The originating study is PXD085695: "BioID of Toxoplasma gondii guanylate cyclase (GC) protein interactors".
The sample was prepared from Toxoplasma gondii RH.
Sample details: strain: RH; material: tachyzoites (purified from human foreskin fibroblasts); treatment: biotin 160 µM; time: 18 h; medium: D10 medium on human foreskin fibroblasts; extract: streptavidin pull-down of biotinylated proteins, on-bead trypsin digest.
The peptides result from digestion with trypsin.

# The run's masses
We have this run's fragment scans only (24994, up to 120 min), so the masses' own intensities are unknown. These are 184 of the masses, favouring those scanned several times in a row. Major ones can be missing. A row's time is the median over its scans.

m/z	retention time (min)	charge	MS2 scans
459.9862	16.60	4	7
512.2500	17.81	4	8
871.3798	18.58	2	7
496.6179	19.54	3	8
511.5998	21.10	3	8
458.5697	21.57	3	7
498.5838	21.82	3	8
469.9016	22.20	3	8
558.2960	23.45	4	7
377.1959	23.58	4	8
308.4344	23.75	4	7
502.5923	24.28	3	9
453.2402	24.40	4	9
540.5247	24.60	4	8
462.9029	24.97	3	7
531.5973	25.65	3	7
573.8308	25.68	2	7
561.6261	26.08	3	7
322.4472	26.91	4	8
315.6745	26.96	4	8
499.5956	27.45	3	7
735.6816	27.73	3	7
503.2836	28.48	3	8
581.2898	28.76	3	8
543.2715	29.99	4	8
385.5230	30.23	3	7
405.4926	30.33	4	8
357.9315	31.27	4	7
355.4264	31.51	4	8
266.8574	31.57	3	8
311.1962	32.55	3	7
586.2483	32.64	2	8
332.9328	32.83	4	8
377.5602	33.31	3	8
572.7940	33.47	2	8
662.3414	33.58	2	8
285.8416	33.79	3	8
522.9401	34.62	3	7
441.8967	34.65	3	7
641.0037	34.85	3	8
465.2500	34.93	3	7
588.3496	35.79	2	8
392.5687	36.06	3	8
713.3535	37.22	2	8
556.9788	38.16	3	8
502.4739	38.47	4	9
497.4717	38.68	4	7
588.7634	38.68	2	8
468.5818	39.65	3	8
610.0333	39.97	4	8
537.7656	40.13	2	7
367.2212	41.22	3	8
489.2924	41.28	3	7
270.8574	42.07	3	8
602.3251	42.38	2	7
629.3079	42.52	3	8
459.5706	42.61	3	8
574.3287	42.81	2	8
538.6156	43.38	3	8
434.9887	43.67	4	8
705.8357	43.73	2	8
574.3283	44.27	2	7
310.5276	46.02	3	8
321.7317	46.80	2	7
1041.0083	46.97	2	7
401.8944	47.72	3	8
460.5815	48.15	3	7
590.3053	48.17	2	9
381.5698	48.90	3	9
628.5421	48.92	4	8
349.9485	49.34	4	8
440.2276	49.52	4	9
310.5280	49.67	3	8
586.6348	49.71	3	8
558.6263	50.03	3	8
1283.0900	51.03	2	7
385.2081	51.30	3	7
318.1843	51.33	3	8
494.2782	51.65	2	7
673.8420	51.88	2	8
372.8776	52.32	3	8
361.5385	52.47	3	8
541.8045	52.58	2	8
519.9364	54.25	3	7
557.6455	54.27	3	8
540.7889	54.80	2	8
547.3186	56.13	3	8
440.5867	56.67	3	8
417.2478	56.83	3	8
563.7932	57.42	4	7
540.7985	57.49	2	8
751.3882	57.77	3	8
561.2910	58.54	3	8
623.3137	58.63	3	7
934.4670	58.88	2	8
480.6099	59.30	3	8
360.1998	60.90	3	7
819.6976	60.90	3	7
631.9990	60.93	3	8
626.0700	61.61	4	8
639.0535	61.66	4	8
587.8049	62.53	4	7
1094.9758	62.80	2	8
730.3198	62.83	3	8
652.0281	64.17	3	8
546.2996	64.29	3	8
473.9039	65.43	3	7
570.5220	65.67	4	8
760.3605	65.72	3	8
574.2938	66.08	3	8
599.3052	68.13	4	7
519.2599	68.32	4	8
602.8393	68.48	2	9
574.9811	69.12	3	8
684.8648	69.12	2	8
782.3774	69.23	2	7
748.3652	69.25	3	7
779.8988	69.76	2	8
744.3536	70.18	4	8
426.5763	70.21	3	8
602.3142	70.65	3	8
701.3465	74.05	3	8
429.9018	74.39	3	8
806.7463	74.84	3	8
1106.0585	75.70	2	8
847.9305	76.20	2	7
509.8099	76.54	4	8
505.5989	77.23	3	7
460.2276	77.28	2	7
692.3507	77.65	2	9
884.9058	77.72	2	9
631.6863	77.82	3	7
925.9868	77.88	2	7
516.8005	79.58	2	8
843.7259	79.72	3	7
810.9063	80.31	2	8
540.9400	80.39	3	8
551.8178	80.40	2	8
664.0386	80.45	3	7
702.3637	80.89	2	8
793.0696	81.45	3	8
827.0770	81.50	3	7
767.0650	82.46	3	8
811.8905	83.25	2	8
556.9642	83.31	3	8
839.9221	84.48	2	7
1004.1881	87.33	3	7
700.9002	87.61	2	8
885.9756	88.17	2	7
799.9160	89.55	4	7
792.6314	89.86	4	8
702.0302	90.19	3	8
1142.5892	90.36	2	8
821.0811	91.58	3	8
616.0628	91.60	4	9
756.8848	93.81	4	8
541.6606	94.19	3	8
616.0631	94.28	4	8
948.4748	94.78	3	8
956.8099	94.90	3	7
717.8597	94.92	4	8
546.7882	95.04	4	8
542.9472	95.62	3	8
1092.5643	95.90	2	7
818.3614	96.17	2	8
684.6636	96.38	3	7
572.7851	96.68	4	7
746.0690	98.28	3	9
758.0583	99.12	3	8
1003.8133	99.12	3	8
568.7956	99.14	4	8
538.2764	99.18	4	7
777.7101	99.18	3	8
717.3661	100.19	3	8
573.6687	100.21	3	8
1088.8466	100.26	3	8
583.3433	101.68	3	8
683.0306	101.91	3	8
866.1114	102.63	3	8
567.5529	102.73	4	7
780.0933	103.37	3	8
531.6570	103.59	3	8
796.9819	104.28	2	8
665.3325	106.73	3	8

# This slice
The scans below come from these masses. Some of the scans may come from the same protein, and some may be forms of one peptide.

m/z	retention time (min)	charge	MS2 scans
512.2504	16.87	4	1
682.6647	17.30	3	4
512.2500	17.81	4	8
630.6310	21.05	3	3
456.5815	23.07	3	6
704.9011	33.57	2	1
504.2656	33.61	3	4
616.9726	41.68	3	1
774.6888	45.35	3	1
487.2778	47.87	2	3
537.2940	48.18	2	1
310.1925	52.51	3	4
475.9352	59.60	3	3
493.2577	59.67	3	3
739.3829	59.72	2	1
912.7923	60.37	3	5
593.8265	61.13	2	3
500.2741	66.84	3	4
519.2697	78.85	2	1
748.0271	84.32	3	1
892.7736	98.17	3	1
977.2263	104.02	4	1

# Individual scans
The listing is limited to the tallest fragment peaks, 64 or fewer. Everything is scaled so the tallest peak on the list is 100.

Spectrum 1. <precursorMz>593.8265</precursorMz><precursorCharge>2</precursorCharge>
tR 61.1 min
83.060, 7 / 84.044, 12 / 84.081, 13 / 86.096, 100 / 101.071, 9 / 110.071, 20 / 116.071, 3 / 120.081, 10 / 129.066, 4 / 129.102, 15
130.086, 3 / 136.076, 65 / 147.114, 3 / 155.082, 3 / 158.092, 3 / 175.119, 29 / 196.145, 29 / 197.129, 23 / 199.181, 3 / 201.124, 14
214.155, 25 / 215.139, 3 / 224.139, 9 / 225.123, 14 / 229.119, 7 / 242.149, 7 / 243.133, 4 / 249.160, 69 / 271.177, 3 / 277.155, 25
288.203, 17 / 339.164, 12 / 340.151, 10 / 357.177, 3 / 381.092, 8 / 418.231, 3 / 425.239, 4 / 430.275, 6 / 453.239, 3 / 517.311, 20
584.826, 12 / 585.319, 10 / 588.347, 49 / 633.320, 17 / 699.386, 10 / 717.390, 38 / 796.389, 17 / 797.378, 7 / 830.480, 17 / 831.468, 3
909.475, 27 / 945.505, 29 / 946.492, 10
Likeliest peptide: QLDLEASAALR
Estimated probability: 99%
Competing matches: none
Fragment annotation: Imm-L/I 86.096; y6 588.347; y7 717.390; y9 945.505; y1 175.119; a2 214.155; y5 517.311; y2 288.203; y8 830.480; internal LD-CO 201.124; b2-NH3 225.123; precursor-H2O 2+ 584.826; Imm-E-H2O 84.044; b3-H2O 339.164; precursor-NH3 2+ 585.319; b3-NH3 340.151; y7-H2O 699.386; b2-H2O 224.139; a1 101.071; b2 242.149; internal LD 229.119; y4 430.275; internal LE 243.133; internal LE-CO 215.139; b3 357.177; b4-NH3 453.239; y2-NH3 271.177; y1-NH3 158.092

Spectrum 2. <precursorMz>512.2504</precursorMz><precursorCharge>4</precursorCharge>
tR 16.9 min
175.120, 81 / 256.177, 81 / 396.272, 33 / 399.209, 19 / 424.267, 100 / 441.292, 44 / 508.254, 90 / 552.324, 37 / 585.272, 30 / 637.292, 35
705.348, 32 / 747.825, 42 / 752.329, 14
Likeliest peptide: RVPAQSQGRGEQDEGFER
Estimated probability: 90%
Competing matches: none
Fragment annotation: b4 424.267; y4 508.254; y1 175.120; b2 256.177; y13 2+ 747.825; b5 552.324; y5 637.292; a4 396.272; b13 2+ 705.348; internal QGRG 399.209; y6 752.329

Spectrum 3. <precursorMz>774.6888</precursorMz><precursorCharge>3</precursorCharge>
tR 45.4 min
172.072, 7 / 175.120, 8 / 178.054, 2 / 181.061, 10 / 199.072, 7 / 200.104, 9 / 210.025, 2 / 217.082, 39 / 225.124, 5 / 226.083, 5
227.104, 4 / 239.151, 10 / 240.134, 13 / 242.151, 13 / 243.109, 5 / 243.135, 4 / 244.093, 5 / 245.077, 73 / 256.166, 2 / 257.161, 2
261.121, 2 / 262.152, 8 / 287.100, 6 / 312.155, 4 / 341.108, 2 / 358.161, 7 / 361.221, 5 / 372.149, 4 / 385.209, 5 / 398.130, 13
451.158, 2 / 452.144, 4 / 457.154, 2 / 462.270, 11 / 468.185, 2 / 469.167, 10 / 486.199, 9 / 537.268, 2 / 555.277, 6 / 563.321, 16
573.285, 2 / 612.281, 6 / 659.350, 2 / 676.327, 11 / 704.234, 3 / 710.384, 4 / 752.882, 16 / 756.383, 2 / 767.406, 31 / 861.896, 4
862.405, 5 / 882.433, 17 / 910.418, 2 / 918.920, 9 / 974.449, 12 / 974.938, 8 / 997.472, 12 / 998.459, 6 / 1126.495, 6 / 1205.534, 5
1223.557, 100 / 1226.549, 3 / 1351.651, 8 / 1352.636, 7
Likeliest peptide: DEIQNGDAQKPEDDGFTTVSR
Estimated probability: 99%
Competing matches: none
Fragment annotation: y11 1223.557; b2 245.077; a2 217.082; y7 767.406; y8 882.433; y5 563.321; internal IQ 242.151; y18-NH3 2+ 974.449; y9 997.472; y12 2+ 676.327; y4 462.270; internal AQ 200.104; y17 2+ 918.920; y12 1351.651; y1 175.120; y2 262.152; b3 358.161; internal NG 172.072; y10 1126.495; y11 2+ 612.281; internal NGD 287.100; internal GDA 244.093; internal QN 243.109; y11-H2O 1205.534; y16 2+ iso1 862.405; internal EI-H2O 225.124; y3 361.221; internal GDAQ 372.149; internal EI 243.135; y16 2+ 861.896; y6 710.384; internal PE 227.104; y17-NH3 2+ 910.418; internal PEDD 457.154; internal QK 257.161

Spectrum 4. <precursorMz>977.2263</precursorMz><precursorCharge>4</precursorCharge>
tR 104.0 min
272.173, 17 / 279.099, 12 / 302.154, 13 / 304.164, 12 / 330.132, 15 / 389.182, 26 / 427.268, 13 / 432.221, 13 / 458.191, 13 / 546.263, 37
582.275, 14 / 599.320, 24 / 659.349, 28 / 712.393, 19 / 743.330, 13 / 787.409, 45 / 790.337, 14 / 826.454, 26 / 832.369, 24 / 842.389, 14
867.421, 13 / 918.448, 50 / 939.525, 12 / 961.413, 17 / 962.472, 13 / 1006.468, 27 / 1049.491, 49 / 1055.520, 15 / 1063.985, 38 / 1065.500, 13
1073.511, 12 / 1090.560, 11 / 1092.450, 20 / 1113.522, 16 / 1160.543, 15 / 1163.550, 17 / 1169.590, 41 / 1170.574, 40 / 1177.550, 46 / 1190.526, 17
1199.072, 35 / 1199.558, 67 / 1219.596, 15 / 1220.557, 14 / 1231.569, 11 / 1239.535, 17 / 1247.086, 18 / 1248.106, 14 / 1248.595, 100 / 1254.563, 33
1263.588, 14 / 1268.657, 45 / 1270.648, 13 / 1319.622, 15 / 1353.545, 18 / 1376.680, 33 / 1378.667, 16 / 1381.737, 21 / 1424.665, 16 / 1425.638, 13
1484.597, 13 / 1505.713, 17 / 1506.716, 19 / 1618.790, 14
Likeliest peptide: GKQLGDINIDDVLQGNVDYDDLEKAQMMQLNQER
Estimated probability: 99%
Competing matches: none
Fragment annotation: y10 1248.595; y7 918.448; y8 1049.491; y9 1177.550; b12 1268.657; y6 787.409; b11 1169.590; y17 2+ 1063.985; y4 546.263; y21-NH3 2+ 1254.563; y11 1376.680; y5 659.349; y16 2+ 1006.468; b8 826.454; b6 599.320; b13 1381.737; b7 712.393; y12 iso1 1506.716; y20-NH3 2+ 1190.526; y12 1505.713; y18 2+ 1113.522; internal DDV 330.132; y22 2+ 1319.622; y30 3+ 1160.543; y13 1618.790; y21 3+ 842.389; internal NIDD 458.191; b4 427.268; y14 2+ 867.421; y3 432.221; y27 3+ 1065.500; b9 939.525; internal DY 279.099; y2 304.164; y10-NH3 1231.569
Probably co-isolated: EGGLNMNFMESYFC[+57.0215]QK, charge 2, m/z 977.91; its peaks: y4 582.275; y6 832.369; y7 961.413; y8 1092.450; y11 1484.597

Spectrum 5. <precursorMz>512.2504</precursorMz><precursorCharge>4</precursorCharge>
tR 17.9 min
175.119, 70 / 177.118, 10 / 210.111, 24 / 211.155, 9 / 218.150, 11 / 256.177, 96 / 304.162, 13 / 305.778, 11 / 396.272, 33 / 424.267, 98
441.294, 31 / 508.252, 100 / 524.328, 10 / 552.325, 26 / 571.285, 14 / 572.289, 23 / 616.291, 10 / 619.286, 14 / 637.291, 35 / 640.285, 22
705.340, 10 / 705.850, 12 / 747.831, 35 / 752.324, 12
Same precursor as scan 2. Recurring here: scan 2's b2, b4, b5, y1, y4, y5, y6 and y13 2+.
Likeliest peptide: RVPAQSQGRGEQDEGFER
Estimated probability: 99%
Competing matches: none
Fragment annotation: y4 508.252; b4 424.267; b2 256.177; y1 175.119; y5 637.291; y13 2+ 747.831; a4 396.272; b5 552.325; y11 2+ 640.285; y5-H2O 619.286; y2 304.162; y6 752.324; a5 524.328; b3 2+ 177.118

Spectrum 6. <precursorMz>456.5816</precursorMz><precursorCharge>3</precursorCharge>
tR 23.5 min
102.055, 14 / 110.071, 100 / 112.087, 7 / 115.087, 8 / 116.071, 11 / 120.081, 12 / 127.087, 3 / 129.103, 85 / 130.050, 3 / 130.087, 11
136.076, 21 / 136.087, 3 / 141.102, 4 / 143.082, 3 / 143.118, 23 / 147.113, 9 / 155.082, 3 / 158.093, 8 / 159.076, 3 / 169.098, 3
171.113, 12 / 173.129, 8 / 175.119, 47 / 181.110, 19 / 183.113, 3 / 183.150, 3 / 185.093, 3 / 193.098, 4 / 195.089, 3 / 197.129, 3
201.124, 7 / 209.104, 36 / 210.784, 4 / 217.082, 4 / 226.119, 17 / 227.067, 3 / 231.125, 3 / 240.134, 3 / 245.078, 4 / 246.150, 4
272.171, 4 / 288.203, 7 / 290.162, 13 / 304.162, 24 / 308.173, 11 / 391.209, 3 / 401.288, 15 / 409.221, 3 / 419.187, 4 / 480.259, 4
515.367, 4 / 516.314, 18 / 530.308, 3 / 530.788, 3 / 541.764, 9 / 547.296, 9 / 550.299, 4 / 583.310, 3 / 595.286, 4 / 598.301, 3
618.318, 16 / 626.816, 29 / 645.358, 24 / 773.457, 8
Likeliest peptide: HAVTADKEDLIR
Estimated probability: 99%
Competing matches: none
Fragment annotation: Imm-H 110.071; y1 175.119; b2 209.104; y5 645.358; internal AV-CO 143.118; a2 181.110; y4 516.314; y3 401.288; Imm-E 102.055; b3-H2O 290.162; internal AV 171.113; b3 308.173; y6 773.457; y1-NH3 158.093; internal VT-CO 173.129; internal VT 201.124; y2 288.203; Imm-R-NH3 112.087; internal ED 245.078; b6 595.286; b5 480.259; internal ED-CO 217.082; internal VT-H2O 183.113; b4-H2O 391.209; y9 2+ 530.788; b4 409.221; internal ED-H2O 227.067

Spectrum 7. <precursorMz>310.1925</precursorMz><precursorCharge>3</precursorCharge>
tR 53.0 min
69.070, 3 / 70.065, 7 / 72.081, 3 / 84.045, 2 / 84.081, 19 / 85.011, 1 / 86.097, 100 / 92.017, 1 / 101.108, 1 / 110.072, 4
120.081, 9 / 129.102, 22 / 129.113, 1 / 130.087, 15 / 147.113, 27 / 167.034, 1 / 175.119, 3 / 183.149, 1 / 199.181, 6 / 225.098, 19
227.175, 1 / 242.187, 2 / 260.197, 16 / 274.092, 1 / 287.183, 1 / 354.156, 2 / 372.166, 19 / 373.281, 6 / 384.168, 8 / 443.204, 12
Likeliest peptide: SHFALILK
Estimated probability: 99%
Competing matches: none
Fragment annotation: Imm-L/I 86.097; y1 147.113; y1-H2O 129.102; Imm-K-NH3 84.081; b2 225.098; b3 372.166; y2 260.197; y1-NH3 130.087; b4 443.204; Imm-F 120.081; internal LI-CO 199.181; y3 373.281; Imm-H 110.072; y2-H2O 242.187; b3-H2O 354.156; internal LI 227.175; Imm-K 101.108

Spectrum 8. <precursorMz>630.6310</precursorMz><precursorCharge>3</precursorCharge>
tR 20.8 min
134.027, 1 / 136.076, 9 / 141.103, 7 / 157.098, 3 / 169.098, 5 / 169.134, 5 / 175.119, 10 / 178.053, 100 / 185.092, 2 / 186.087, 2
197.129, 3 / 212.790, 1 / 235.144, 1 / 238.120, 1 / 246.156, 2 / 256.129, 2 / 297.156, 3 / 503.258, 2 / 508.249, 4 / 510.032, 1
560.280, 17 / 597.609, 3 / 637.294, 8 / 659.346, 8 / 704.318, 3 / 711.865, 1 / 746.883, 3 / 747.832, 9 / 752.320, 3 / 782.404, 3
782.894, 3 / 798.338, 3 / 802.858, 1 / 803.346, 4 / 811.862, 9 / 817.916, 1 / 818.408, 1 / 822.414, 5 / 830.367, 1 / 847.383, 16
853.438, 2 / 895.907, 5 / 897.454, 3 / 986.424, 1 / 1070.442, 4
Relative to scan 2, the neutral mass is about 156.10 Da lighter. The peaks in common include scan 2's y1, y4, y5, y6 and y13 2+.
Likeliest peptide: VPAQSQGRGEQDEGFER
Estimated probability: 99%
Competing matches: none
Fragment annotation: y15 2+ 847.383; y1 175.119; y14 2+ 811.862; y13 2+ 747.832; y5 637.294; y16 2+ 895.907; a2 169.134; y4 508.249; y14-NH3 2+ 803.346; y16 3+ 597.609; internal PAQ 297.156; b2 197.129; y12 2+ 704.318; y6 752.320; y14-H2O 2+ 802.858

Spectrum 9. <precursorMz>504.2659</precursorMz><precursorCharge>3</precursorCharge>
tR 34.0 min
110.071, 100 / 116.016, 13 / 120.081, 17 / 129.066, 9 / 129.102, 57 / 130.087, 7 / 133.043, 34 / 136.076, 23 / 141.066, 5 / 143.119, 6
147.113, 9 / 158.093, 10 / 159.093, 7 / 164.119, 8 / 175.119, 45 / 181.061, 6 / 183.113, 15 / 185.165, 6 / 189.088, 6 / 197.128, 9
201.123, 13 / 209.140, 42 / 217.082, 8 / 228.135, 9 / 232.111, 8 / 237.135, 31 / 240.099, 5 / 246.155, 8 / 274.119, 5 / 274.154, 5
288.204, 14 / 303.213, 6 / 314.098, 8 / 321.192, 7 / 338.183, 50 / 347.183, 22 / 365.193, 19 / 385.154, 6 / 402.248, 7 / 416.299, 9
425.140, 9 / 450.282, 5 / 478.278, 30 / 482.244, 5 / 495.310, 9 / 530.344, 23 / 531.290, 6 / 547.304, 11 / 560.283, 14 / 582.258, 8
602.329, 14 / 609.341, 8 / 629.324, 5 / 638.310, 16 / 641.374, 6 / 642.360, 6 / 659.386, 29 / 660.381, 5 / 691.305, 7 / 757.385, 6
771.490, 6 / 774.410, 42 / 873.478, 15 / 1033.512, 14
Likeliest peptide: HVQLC[+57.0215]VDENKLR
Estimated probability: 99%
Competing matches: none
Fragment annotation: Imm-H 110.071; y1 175.119; y6 774.410; a2 209.140; Imm-C(cam) 133.043; b2 237.135; b4 478.278; y5 659.386; y4 530.344; b3-H2O 347.183; b3 365.193; b5 638.310; y7 873.478; y2 288.204; y8 1033.512; y1-NH3 158.093; y3 416.299; internal VQ 228.135; y5-H2O 2+ 321.192; y5-H2O 641.374; y5-NH3 642.360; y6-NH3 757.385; a4 450.282; y10-NH3 2+ 629.324

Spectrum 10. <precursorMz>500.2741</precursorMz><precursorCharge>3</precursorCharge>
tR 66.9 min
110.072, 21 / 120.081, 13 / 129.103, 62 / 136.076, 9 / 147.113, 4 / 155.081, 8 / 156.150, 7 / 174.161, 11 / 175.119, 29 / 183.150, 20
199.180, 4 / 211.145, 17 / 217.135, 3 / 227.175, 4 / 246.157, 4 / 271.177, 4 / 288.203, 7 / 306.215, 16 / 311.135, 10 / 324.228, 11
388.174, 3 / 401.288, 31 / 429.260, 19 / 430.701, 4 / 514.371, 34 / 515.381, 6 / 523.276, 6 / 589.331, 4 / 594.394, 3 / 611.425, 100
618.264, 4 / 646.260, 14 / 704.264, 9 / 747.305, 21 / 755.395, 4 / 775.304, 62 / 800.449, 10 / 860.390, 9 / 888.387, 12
Likeliest peptide: AC[+57.0215]REEELPLLIR
Estimated probability: 99%
Competing matches: none
Fragment annotation: y5 611.425; b6 775.304; y4 514.371; y3 401.288; y1 175.119; a6 747.305; internal LP-CO 183.150; internal LP 211.145; y5 2+ 306.215; b5 646.260; b7 888.387; internal LPL 324.228; a7 860.390; y2 288.203; y2-NH3 271.177; internal LL-CO 199.180; a5 618.264; internal LL 227.175; b3 388.174; y5-NH3 594.394

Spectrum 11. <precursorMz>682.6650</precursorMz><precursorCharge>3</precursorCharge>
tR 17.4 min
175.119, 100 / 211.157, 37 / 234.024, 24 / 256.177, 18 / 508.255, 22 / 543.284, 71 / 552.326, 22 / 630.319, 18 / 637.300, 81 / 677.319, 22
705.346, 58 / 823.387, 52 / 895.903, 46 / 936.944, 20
The same neutral mass as scan 2, at another charge. Shared peaks include scan 2's b2, b5, b13 2+, y1, y4 and y5.
Likeliest peptide: RVPAQSQGRGEQDEGFER
Estimated probability: 90%
Competing matches: none
Fragment annotation: y1 175.119; y5 637.300; b13 2+ 705.346; y16 2+ 895.903; b5 552.326; y4 508.255; y17-NH3 2+ 936.944; b2 256.177

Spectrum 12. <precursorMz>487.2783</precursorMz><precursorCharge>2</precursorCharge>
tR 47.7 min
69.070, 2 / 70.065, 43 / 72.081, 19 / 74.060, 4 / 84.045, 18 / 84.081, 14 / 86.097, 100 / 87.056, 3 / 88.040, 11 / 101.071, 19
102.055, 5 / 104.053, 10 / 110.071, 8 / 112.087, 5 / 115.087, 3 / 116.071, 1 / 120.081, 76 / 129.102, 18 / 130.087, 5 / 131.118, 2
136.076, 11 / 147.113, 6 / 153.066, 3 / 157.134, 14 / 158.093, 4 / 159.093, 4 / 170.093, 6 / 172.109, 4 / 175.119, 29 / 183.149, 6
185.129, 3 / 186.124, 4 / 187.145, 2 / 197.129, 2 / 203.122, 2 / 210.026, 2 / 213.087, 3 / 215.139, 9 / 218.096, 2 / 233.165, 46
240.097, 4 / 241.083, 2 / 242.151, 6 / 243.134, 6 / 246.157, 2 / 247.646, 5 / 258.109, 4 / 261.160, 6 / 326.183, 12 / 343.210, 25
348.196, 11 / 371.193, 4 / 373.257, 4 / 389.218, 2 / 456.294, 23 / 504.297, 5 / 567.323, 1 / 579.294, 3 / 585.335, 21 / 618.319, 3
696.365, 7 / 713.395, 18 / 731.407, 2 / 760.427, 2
Likeliest peptide: FLQELPAR
Estimated probability: 99%
Competing matches: none
Fragment annotation: Imm-L/I 86.097; Imm-F 120.081; a2 233.165; Imm-P 70.065; y1 175.119; y3 343.210; y4 456.294; y5 585.335; Imm-Q 101.071; Imm-E-H2O 84.045; y6 713.395; y3-NH3 326.183; y6-H2O 2+ 348.196; internal EL-CO 215.139; y6-NH3 696.365; internal EL 243.134; b2 261.160; internal LQ 242.151; Imm-E 102.055; Imm-R-NH3 112.087; internal QE 258.109; y1-NH3 158.093; internal LQE 371.193; internal QE-H2O 240.097; y2 246.157; b3 389.218; y5-H2O 567.323

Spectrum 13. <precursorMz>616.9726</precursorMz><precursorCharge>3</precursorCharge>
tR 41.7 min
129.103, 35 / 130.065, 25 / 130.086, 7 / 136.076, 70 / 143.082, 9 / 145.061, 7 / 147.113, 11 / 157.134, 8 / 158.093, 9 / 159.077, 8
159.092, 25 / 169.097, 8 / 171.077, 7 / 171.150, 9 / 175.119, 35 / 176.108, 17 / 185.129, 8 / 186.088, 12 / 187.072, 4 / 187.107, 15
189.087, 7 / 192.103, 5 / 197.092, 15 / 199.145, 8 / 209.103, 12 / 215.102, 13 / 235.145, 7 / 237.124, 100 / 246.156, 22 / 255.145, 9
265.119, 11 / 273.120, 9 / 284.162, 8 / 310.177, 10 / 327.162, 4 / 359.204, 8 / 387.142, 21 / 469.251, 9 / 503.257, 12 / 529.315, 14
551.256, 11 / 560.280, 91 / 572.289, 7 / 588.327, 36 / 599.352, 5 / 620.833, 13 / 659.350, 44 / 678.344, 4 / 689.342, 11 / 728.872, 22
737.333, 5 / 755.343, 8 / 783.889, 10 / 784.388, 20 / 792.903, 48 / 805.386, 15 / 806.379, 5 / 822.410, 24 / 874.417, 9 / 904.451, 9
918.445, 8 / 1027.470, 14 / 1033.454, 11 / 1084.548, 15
Likeliest peptide: TYQTDRPLNAC[+57.0215]GISPR
Estimated probability: 99%
Competing matches: none
Fragment annotation: a2 237.124; Imm-Y 136.076; y14 2+ 792.903; y1 175.119; y13 2+ 728.872; y14-NH3 2+ 784.388; y10 1084.548; y5 529.315; y11 2+ 620.833; b2 265.119; y6 689.342; y14-H2O 2+ 783.889; y8 874.417; y2-NH3 255.145; y1-NH3 158.093; y3 359.204; b13-NH3 2+ 737.333; y12 2+ 678.344

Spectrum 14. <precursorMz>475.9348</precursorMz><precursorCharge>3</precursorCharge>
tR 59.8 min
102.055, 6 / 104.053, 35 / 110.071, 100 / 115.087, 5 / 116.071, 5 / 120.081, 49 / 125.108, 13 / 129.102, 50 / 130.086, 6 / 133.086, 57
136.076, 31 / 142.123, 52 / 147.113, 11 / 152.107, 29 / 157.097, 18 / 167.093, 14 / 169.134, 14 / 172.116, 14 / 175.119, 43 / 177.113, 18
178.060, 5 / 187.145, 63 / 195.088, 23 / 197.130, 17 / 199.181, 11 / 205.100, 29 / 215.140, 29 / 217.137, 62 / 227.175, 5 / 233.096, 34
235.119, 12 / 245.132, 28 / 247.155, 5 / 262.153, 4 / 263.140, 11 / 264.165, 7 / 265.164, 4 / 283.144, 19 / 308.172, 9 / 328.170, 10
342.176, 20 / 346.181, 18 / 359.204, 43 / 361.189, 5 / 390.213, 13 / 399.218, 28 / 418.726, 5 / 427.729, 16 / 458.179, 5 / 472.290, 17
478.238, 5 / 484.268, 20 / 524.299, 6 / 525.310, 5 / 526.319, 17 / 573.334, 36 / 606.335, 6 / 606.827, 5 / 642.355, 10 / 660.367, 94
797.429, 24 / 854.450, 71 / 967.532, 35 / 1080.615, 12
Likeliest peptide: LTMLLGHSTLPSR
Estimated probability: 99%
Competing matches: none
Fragment annotation: Imm-H 110.071; y6 660.367; y8 854.450; a2 187.145; internal ML-CO 217.137; y3 359.204; y1 175.119; y5 573.334; y9 967.532; Imm-M 104.053; internal TM 233.096; internal TM-CO 205.100; b2 215.140; internal ML 245.132; y7 2+ 399.218; y7 797.429; internal GH 195.088; y9 2+ 484.268; y3-NH3 342.176; b3 346.181; y4 472.290; b2-H2O 197.130; y8 2+ 427.729; internal GH-CO 167.093; y7-H2O 2+ 390.213; y10 1080.615; internal LL-CO 199.181; y6-H2O 642.355; b3-H2O 328.170; internal LGH 308.172; y11 2+ 606.335; internal LL 227.175; y8-H2O 2+ 418.726; y2 262.153

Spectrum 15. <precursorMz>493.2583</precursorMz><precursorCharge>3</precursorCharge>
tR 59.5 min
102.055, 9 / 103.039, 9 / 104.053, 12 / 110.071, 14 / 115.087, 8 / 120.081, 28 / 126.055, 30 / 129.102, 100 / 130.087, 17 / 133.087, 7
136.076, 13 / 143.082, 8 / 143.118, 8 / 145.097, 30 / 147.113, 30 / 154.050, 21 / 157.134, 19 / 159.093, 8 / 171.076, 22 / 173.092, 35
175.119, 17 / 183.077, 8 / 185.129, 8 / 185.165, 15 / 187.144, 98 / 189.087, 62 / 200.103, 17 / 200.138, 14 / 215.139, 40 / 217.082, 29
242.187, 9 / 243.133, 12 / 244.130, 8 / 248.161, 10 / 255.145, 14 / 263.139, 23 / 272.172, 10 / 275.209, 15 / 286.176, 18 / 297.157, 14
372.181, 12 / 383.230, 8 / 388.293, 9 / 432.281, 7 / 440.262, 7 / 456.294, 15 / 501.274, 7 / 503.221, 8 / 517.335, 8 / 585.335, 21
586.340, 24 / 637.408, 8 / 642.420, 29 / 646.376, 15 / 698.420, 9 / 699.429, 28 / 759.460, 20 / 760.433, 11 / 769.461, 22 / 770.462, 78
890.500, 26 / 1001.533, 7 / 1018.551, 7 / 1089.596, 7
Likeliest peptide: SETAAQMLEEIKK
Estimated probability: 99%
Competing matches: none
Fragment annotation: y1-H2O 129.102; a2 189.087; y1 147.113; b2 217.082; y7 890.500; y6 759.460; y1-NH3 130.087; y5 646.376; y2 275.209; Imm-M 104.053; y3 388.293; Imm-E 102.055; y4 517.335; internal TAA 244.130; y8-NH3 2+ 501.274; y8-NH3 1001.533; y9 1089.596; y8 1018.551

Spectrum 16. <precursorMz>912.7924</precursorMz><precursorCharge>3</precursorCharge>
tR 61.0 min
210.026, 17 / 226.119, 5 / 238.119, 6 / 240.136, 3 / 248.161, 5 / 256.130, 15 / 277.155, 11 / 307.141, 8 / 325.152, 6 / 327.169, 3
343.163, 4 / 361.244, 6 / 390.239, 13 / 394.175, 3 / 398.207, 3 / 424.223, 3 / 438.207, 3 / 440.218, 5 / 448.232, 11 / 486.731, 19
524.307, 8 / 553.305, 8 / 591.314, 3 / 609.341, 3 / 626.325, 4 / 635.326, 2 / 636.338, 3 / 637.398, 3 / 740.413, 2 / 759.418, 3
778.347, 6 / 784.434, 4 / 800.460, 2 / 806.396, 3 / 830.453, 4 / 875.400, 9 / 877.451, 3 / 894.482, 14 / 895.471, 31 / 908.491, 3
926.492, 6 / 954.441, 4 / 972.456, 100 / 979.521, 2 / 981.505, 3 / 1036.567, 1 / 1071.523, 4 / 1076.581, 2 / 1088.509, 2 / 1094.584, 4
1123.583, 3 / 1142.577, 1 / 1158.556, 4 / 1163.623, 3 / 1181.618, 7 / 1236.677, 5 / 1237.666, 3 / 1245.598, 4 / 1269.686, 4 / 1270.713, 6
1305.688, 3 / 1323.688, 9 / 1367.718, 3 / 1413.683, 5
Likeliest peptide: AAPASPQKVEGSISPASSVPPSAGDSWR
Estimated probability: 90%
Competing matches: none
Fragment annotation: y9 972.456; y9 2+ 486.731; internal PAS 256.130; y3 448.232; y8 875.400; b14 1323.688; internal PAS-H2O 238.119; y7 778.347; internal PQ 226.119; b13 1236.677; y14 1413.683; y9-H2O 954.441; y11 1158.556; y12 1245.598; y10 1071.523; internal SPAS 343.163; b5 398.207; b3 240.136; y8 2+ 438.207; internal APAS 327.169; internal PASPQK 609.341; b12 1123.583; b14-H2O 1305.688; b10 979.521

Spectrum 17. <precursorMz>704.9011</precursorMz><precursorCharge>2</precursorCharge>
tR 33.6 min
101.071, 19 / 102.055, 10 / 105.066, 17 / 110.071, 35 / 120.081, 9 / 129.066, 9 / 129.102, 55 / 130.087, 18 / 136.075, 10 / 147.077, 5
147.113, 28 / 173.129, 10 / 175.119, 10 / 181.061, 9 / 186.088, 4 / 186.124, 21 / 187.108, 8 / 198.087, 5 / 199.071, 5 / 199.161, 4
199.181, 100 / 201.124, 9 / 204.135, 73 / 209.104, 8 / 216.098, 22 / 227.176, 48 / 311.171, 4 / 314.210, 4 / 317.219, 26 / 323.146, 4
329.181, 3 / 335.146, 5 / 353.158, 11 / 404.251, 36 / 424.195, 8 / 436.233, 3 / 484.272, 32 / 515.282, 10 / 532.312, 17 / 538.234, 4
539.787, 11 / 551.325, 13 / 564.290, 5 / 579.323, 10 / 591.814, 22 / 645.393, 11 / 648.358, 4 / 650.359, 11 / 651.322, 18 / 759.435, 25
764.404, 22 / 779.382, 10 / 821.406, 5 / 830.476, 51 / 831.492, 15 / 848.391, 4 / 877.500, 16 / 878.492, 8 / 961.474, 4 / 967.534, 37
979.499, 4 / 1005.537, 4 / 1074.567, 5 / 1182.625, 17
Likeliest peptide: IISQHANIQSLGK
Estimated probability: 99%
Competing matches: none
Fragment annotation: a2 199.181; y2 204.135; y1-H2O 129.102; y8 830.476; b2 227.176; y9 967.534; y4 404.251; Imm-H 110.071; y9 2+ 484.272; y1 147.113; y3 317.219; y7 759.435; y11 2+ 591.814; b7 764.404; internal SQ 216.098; y2-H2O 186.124; Imm-Q 101.071; y1-NH3 130.087; y11 1182.625; y5 532.312; b8 877.500; y10-NH3 2+ 539.787; internal SQH 353.158; b6 650.359; y6 645.393; internal IS-CO 173.129; b5 579.323; y5-NH3 515.282; internal IS 201.124; y2-NH3 187.108; internal HA 209.104; internal SQHA 424.195; internal SQH-H2O 335.146; b10-H2O 1074.567; internal SQ-H2O 198.087; internal AN 186.088; internal HAN 323.146; b3 314.210; b9 1005.537; y12 2+ 648.358; internal ISQ-H2O 311.171; internal ISQ 329.181; internal HANI 436.233

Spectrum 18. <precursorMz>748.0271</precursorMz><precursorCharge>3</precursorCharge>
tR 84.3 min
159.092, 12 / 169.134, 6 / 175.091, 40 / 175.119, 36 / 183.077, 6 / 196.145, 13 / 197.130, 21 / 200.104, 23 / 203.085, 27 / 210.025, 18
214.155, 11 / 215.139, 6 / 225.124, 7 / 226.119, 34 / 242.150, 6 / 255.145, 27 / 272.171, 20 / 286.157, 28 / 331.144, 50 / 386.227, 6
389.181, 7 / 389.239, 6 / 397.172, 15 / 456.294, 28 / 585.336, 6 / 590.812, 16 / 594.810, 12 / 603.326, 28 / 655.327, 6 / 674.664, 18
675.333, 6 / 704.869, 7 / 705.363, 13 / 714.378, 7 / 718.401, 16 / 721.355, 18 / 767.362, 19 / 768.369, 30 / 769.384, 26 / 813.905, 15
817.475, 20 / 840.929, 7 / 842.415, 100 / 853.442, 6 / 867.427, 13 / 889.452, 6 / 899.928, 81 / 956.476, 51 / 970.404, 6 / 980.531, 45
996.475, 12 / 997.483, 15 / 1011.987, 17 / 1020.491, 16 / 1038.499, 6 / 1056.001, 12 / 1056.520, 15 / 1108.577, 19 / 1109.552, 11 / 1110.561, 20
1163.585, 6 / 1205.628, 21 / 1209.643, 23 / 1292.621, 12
Likeliest peptide: MAQLDGMSVEFYREEALPR
Estimated probability: 99%
Competing matches: none
Fragment annotation: y14 2+ 842.415; y15 2+ 899.928; y16 2+ 956.476; b3 331.144; a2 175.091; y1 175.119; y4 456.294; b2 203.085; y2-NH3 255.145; internal AQ 200.104; y2 272.171; y17-NH3 2+ 1011.987; y17 2+ 1020.491; y9 2+ 590.812; y13 2+ 813.905; y18 2+ 1056.001; y10-NH3 1292.621; internal QL-CO 214.155; y6 714.378; y11 2+ 704.869; y5 585.336; y7-NH3 853.442; y10 2+ 655.327; internal QL 242.150; y9-NH3 1163.585
Probably co-isolated: AGYPQYVSEILEK, charge 2, m/z 748.89; its peaks: b4 389.181; y3 389.239; y6 718.401; y8 980.531

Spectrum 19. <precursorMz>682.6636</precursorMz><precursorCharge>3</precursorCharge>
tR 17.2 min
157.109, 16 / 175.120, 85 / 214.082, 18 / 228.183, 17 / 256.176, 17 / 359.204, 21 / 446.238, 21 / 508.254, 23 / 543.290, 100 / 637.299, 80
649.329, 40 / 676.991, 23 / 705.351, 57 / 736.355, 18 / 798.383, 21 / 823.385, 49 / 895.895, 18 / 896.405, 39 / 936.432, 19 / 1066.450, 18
Same neutral mass as scan 2, in a different charge state and at about the same time. Shared peaks include scan 2's b2, b13 2+, y1, y4 and y5.
Likeliest peptide: RVPAQSQGRGEQDEGFER
Estimated probability: 90%
Competing matches: none
Fragment annotation: y1 175.120; y5 637.299; b13 2+ 705.351; y4 508.254; precursor-NH3 3+ 676.991; b15 2+ 798.383; b17 2+ 936.432; y9 1066.450; b2 256.176; a2 228.183; y1-H2O 157.109

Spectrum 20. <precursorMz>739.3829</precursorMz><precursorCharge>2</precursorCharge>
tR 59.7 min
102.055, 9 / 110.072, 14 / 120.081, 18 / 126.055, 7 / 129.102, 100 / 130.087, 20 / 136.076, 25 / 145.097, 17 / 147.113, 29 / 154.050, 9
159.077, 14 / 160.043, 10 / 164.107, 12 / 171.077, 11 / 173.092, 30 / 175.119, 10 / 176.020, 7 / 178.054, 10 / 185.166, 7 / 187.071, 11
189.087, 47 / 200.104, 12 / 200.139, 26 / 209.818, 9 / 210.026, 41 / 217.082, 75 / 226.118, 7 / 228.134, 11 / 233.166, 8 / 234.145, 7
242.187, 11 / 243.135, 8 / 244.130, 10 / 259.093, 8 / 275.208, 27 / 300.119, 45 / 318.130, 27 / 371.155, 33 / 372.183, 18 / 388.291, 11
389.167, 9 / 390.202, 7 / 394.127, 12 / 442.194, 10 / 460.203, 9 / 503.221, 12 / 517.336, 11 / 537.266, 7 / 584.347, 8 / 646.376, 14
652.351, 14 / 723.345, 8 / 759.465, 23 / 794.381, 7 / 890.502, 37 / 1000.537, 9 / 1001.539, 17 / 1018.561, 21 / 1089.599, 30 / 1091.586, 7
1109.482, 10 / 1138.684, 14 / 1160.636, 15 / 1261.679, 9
The same neutral mass as scan 15, at another charge and at about the same time. Recurring here: that scan's y2, y3, y4, y5, y6, y7, y8 and y9.
Likeliest peptide: SETAAQMLEEIKK
Estimated probability: 99%
Competing matches: none
Fragment annotation: y1-H2O 129.102; b2 217.082; a2 189.087; b3-H2O 300.119; y7 890.502; b4-H2O 371.155; internal TA 173.092; y9 1089.599; y1 147.113; y2 275.208; b3 318.130; y6 759.465; y8 1018.561; y1-NH3 130.087; internal TA-CO 145.097; y8-NH3 1001.539; y10 1160.636; y5 646.376; internal MLEE 503.221; internal AQ 200.104; y4 517.336; internal IK 242.187; y3 388.291; b5-H2O 442.194; internal TAA 244.130; y11 1261.679; b4 389.167; b5 460.203; Imm-E 102.055; internal LE 243.135; internal EE 259.093; internal TAA-H2O 226.118

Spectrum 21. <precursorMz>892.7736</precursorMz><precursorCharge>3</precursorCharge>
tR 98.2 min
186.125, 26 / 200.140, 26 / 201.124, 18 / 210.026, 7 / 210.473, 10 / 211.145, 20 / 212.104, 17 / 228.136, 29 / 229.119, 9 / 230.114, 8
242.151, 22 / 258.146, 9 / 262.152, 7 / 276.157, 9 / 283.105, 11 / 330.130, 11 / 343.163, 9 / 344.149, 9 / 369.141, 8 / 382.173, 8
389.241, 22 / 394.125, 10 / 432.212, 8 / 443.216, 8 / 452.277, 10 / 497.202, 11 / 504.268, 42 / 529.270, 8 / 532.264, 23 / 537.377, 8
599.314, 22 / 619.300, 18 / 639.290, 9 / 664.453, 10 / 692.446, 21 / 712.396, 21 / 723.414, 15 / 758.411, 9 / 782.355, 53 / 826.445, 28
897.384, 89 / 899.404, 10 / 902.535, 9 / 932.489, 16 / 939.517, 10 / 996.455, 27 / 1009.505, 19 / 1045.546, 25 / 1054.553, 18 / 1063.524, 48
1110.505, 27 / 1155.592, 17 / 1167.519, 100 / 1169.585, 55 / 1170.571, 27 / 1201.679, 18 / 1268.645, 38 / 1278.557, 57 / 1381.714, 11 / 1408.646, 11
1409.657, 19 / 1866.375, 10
Compared with scan 4, this peptide measures about 1229.58 Da lighter. Shared peaks include scan 4's b6, b7, b8, b9, b11, b12 and b13.
Likeliest peptide: GKQLGDINIDDVLQGNVDYDDLEK
Estimated probability: 99%
Competing matches: none
Fragment annotation: y10 1167.519; y7 897.384; y11-NH3 1278.557; b11 1169.585; y6 782.355; y4 504.268; b12 1268.645; internal IN 228.136; b8 826.445; y9 1110.505; y8 996.455; internal IN-CO 200.140; b2 186.125; internal QL 242.151; b6 599.314; y3 389.241; b7 712.396; y5 619.300; internal DI-CO 201.124; b10 1054.553; internal DDV 330.130; y12 1408.646; b13 1381.714; b9 939.517; internal DYD 394.125; y2 276.157; internal DIN 343.163; y2-H2O 258.146; internal DI 229.119; y11-H2O 2+ 639.290; internal IDD 344.149; internal IDDV 443.216

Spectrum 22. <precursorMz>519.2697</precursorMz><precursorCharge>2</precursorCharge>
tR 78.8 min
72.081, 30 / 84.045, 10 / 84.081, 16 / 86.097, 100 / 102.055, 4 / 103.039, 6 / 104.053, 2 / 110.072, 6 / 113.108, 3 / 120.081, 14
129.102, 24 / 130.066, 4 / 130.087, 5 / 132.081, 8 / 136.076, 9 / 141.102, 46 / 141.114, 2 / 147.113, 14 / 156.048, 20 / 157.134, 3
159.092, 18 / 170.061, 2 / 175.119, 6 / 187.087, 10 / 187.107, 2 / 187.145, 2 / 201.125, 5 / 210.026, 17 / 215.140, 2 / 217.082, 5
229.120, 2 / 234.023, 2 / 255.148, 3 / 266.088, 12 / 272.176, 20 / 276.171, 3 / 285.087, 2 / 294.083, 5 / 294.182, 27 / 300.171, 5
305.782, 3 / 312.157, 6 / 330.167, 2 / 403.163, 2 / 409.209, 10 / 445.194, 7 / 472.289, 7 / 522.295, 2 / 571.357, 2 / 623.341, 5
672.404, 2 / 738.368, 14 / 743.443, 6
Likeliest peptide: LWDTIDFK
Estimated probability: 99%
Competing matches: none
Fragment annotation: Imm-L/I 86.097; y2 294.182; y1-H2O 129.102; a2 272.176; Imm-W 159.092; Imm-K-NH3 84.081; Imm-F 120.081; y6 738.368; y1 147.113; y3 409.209; internal DTID 445.194; internal DTI-H2O 312.157; y1-NH3 130.087; y5 623.341; internal DT 217.082; internal ID-CO 201.125; b2 300.171; y2-H2O 276.171; internal WDT 403.163; y4 522.295; internal DTI 330.167; internal TI-CO 187.145; internal TI 215.140; internal ID 229.120

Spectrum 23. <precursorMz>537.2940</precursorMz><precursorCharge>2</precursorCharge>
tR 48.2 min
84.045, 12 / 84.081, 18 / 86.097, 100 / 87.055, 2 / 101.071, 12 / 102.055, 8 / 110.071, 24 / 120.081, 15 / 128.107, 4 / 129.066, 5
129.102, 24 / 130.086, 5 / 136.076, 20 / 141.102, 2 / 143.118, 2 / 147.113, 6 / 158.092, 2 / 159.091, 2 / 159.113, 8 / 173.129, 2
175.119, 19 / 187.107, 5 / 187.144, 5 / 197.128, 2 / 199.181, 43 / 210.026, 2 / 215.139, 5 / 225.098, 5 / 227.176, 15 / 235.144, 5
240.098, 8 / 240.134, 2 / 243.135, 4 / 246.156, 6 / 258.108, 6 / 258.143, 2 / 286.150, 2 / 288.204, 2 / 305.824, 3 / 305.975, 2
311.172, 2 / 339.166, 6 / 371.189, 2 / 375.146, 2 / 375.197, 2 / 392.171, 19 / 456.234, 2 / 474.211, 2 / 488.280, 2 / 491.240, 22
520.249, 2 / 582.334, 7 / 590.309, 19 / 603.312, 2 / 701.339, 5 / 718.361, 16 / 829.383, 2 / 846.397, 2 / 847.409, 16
Likeliest peptide: LLEQVVGC[+57.0215]R
Estimated probability: 99%
Competing matches: none
Fragment annotation: Imm-L/I 86.097; a2 199.181; y4 491.240; y1 175.119; y5 590.309; y3 392.171; y7 847.409; y6 718.361; b2 227.176; Imm-E-H2O 84.045; Imm-Q 101.071; Imm-E 102.055; internal EQ-H2O 240.098; internal EQ 258.108; y6-NH3 701.339; internal LE-CO 215.139; internal LE 243.135; y4-NH3 474.211; y1-NH3 158.092; y3-NH3 375.146

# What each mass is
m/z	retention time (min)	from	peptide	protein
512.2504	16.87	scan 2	RVPAQSQGRGEQDEGFER	Eukaryotic translation initiation factor 3 subunit 10, putative (B9PUT9)
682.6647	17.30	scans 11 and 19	RVPAQSQGRGEQDEGFER	Eukaryotic translation initiation factor 3 subunit 10, putative (B9PUT9)
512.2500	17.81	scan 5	RVPAQSQGRGEQDEGFER	Eukaryotic translation initiation factor 3 subunit 10, putative (B9PUT9)
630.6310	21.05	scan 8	VPAQSQGRGEQDEGFER	Eukaryotic translation initiation factor 3 subunit 10, putative (B9PUT9)
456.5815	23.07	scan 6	HAVTADKEDLIR	Kinesin heavy chain, putative (B6KDN4)
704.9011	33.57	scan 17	IISQHANIQSLGK	Eukaryotic translation initiation factor 3 subunit 10, putative (B9PUT9)
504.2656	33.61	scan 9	HVQLC[+57.0215]VDENKLR	Eukaryotic translation initiation factor 3 subunit 10, putative (B9PUT9)
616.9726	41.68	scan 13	TYQTDRPLNAC[+57.0215]GISPR	Eukaryotic translation initiation factor 3 subunit I (B9PTM0)
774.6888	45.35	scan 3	DEIQNGDAQKPEDDGFTTVSR	Eukaryotic translation initiation factor 3 subunit 10, putative (B9PUT9)
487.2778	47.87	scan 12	FLQELPAR	Eukaryotic translation initiation factor 3 subunit 10, putative (B9PUT9)
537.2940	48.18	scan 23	LLEQVVGC[+57.0215]R	Vacuolar protein sorting-associated protein 35 (B6KFQ5)
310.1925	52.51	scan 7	SHFALILK	Eukaryotic translation initiation factor 3 subunit 10, putative (B9PUT9)
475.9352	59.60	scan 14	LTMLLGHSTLPSR	Eukaryotic translation initiation factor 3 subunit 10, putative (B9PUT9)
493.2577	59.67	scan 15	SETAAQMLEEIKK	Eukaryotic translation initiation factor 3 subunit 10, putative (B9PUT9)
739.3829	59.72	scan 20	SETAAQMLEEIKK	Eukaryotic translation initiation factor 3 subunit 10, putative (B9PUT9)
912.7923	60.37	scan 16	AAPASPQKVEGSISPASSVPPSAGDSWR	Eukaryotic translation initiation factor 3 subunit 10, putative (B9PUT9)
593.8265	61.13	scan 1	QLDLEASAALR	Eukaryotic translation initiation factor 3 subunit 10, putative (B9PUT9)
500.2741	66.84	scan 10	AC[+57.0215]REEELPLLIR	Eukaryotic translation initiation factor 3 subunit 10, putative (B9PUT9)
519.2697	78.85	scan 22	LWDTIDFK	Eukaryotic translation initiation factor 3 subunit I (B9PTM0)
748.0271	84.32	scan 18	MAQLDGMSVEFYREEALPR	Vacuolar protein sorting-associated protein 35 (B6KFQ5)
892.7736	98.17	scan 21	GKQLGDINIDDVLQGNVDYDDLEK	Eukaryotic translation initiation factor 3 subunit 10, putative (B9PUT9)
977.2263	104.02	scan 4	GKQLGDINIDDVLQGNVDYDDLEKAQMMQLNQER	Eukaryotic translation initiation factor 3 subunit 10, putative (B9PUT9)

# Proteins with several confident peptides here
- Scans 1, 2, 3, 4, 5, 7, 8, 9, 10, 11, 12, 14, 15, 16, 17, 19, 20 and 21: 14 peptides of Eukaryotic translation initiation factor 3 subunit 10, putative (BN1205_047740, B9PUT9). These scans cover residues 55-66, 77-89, 216-223, 385-397, 582-589, 662-674, 687-720, 740-751, 899-909, 914-941, 952-969 and 1009-1029 of its 1033 residues.
- Scans 13 and 22: 2 peptides of Eukaryotic translation initiation factor 3 subunit I (BN1205_083580, B9PTM0). These scans cover residues 216-223 and 227-242 of its 335 residues.
- Scans 18 and 23: 2 peptides of Vacuolar protein sorting-associated protein 35 (BN1205_102760, B6KFQ5). These scans cover residues 222-249 of its 852 residues.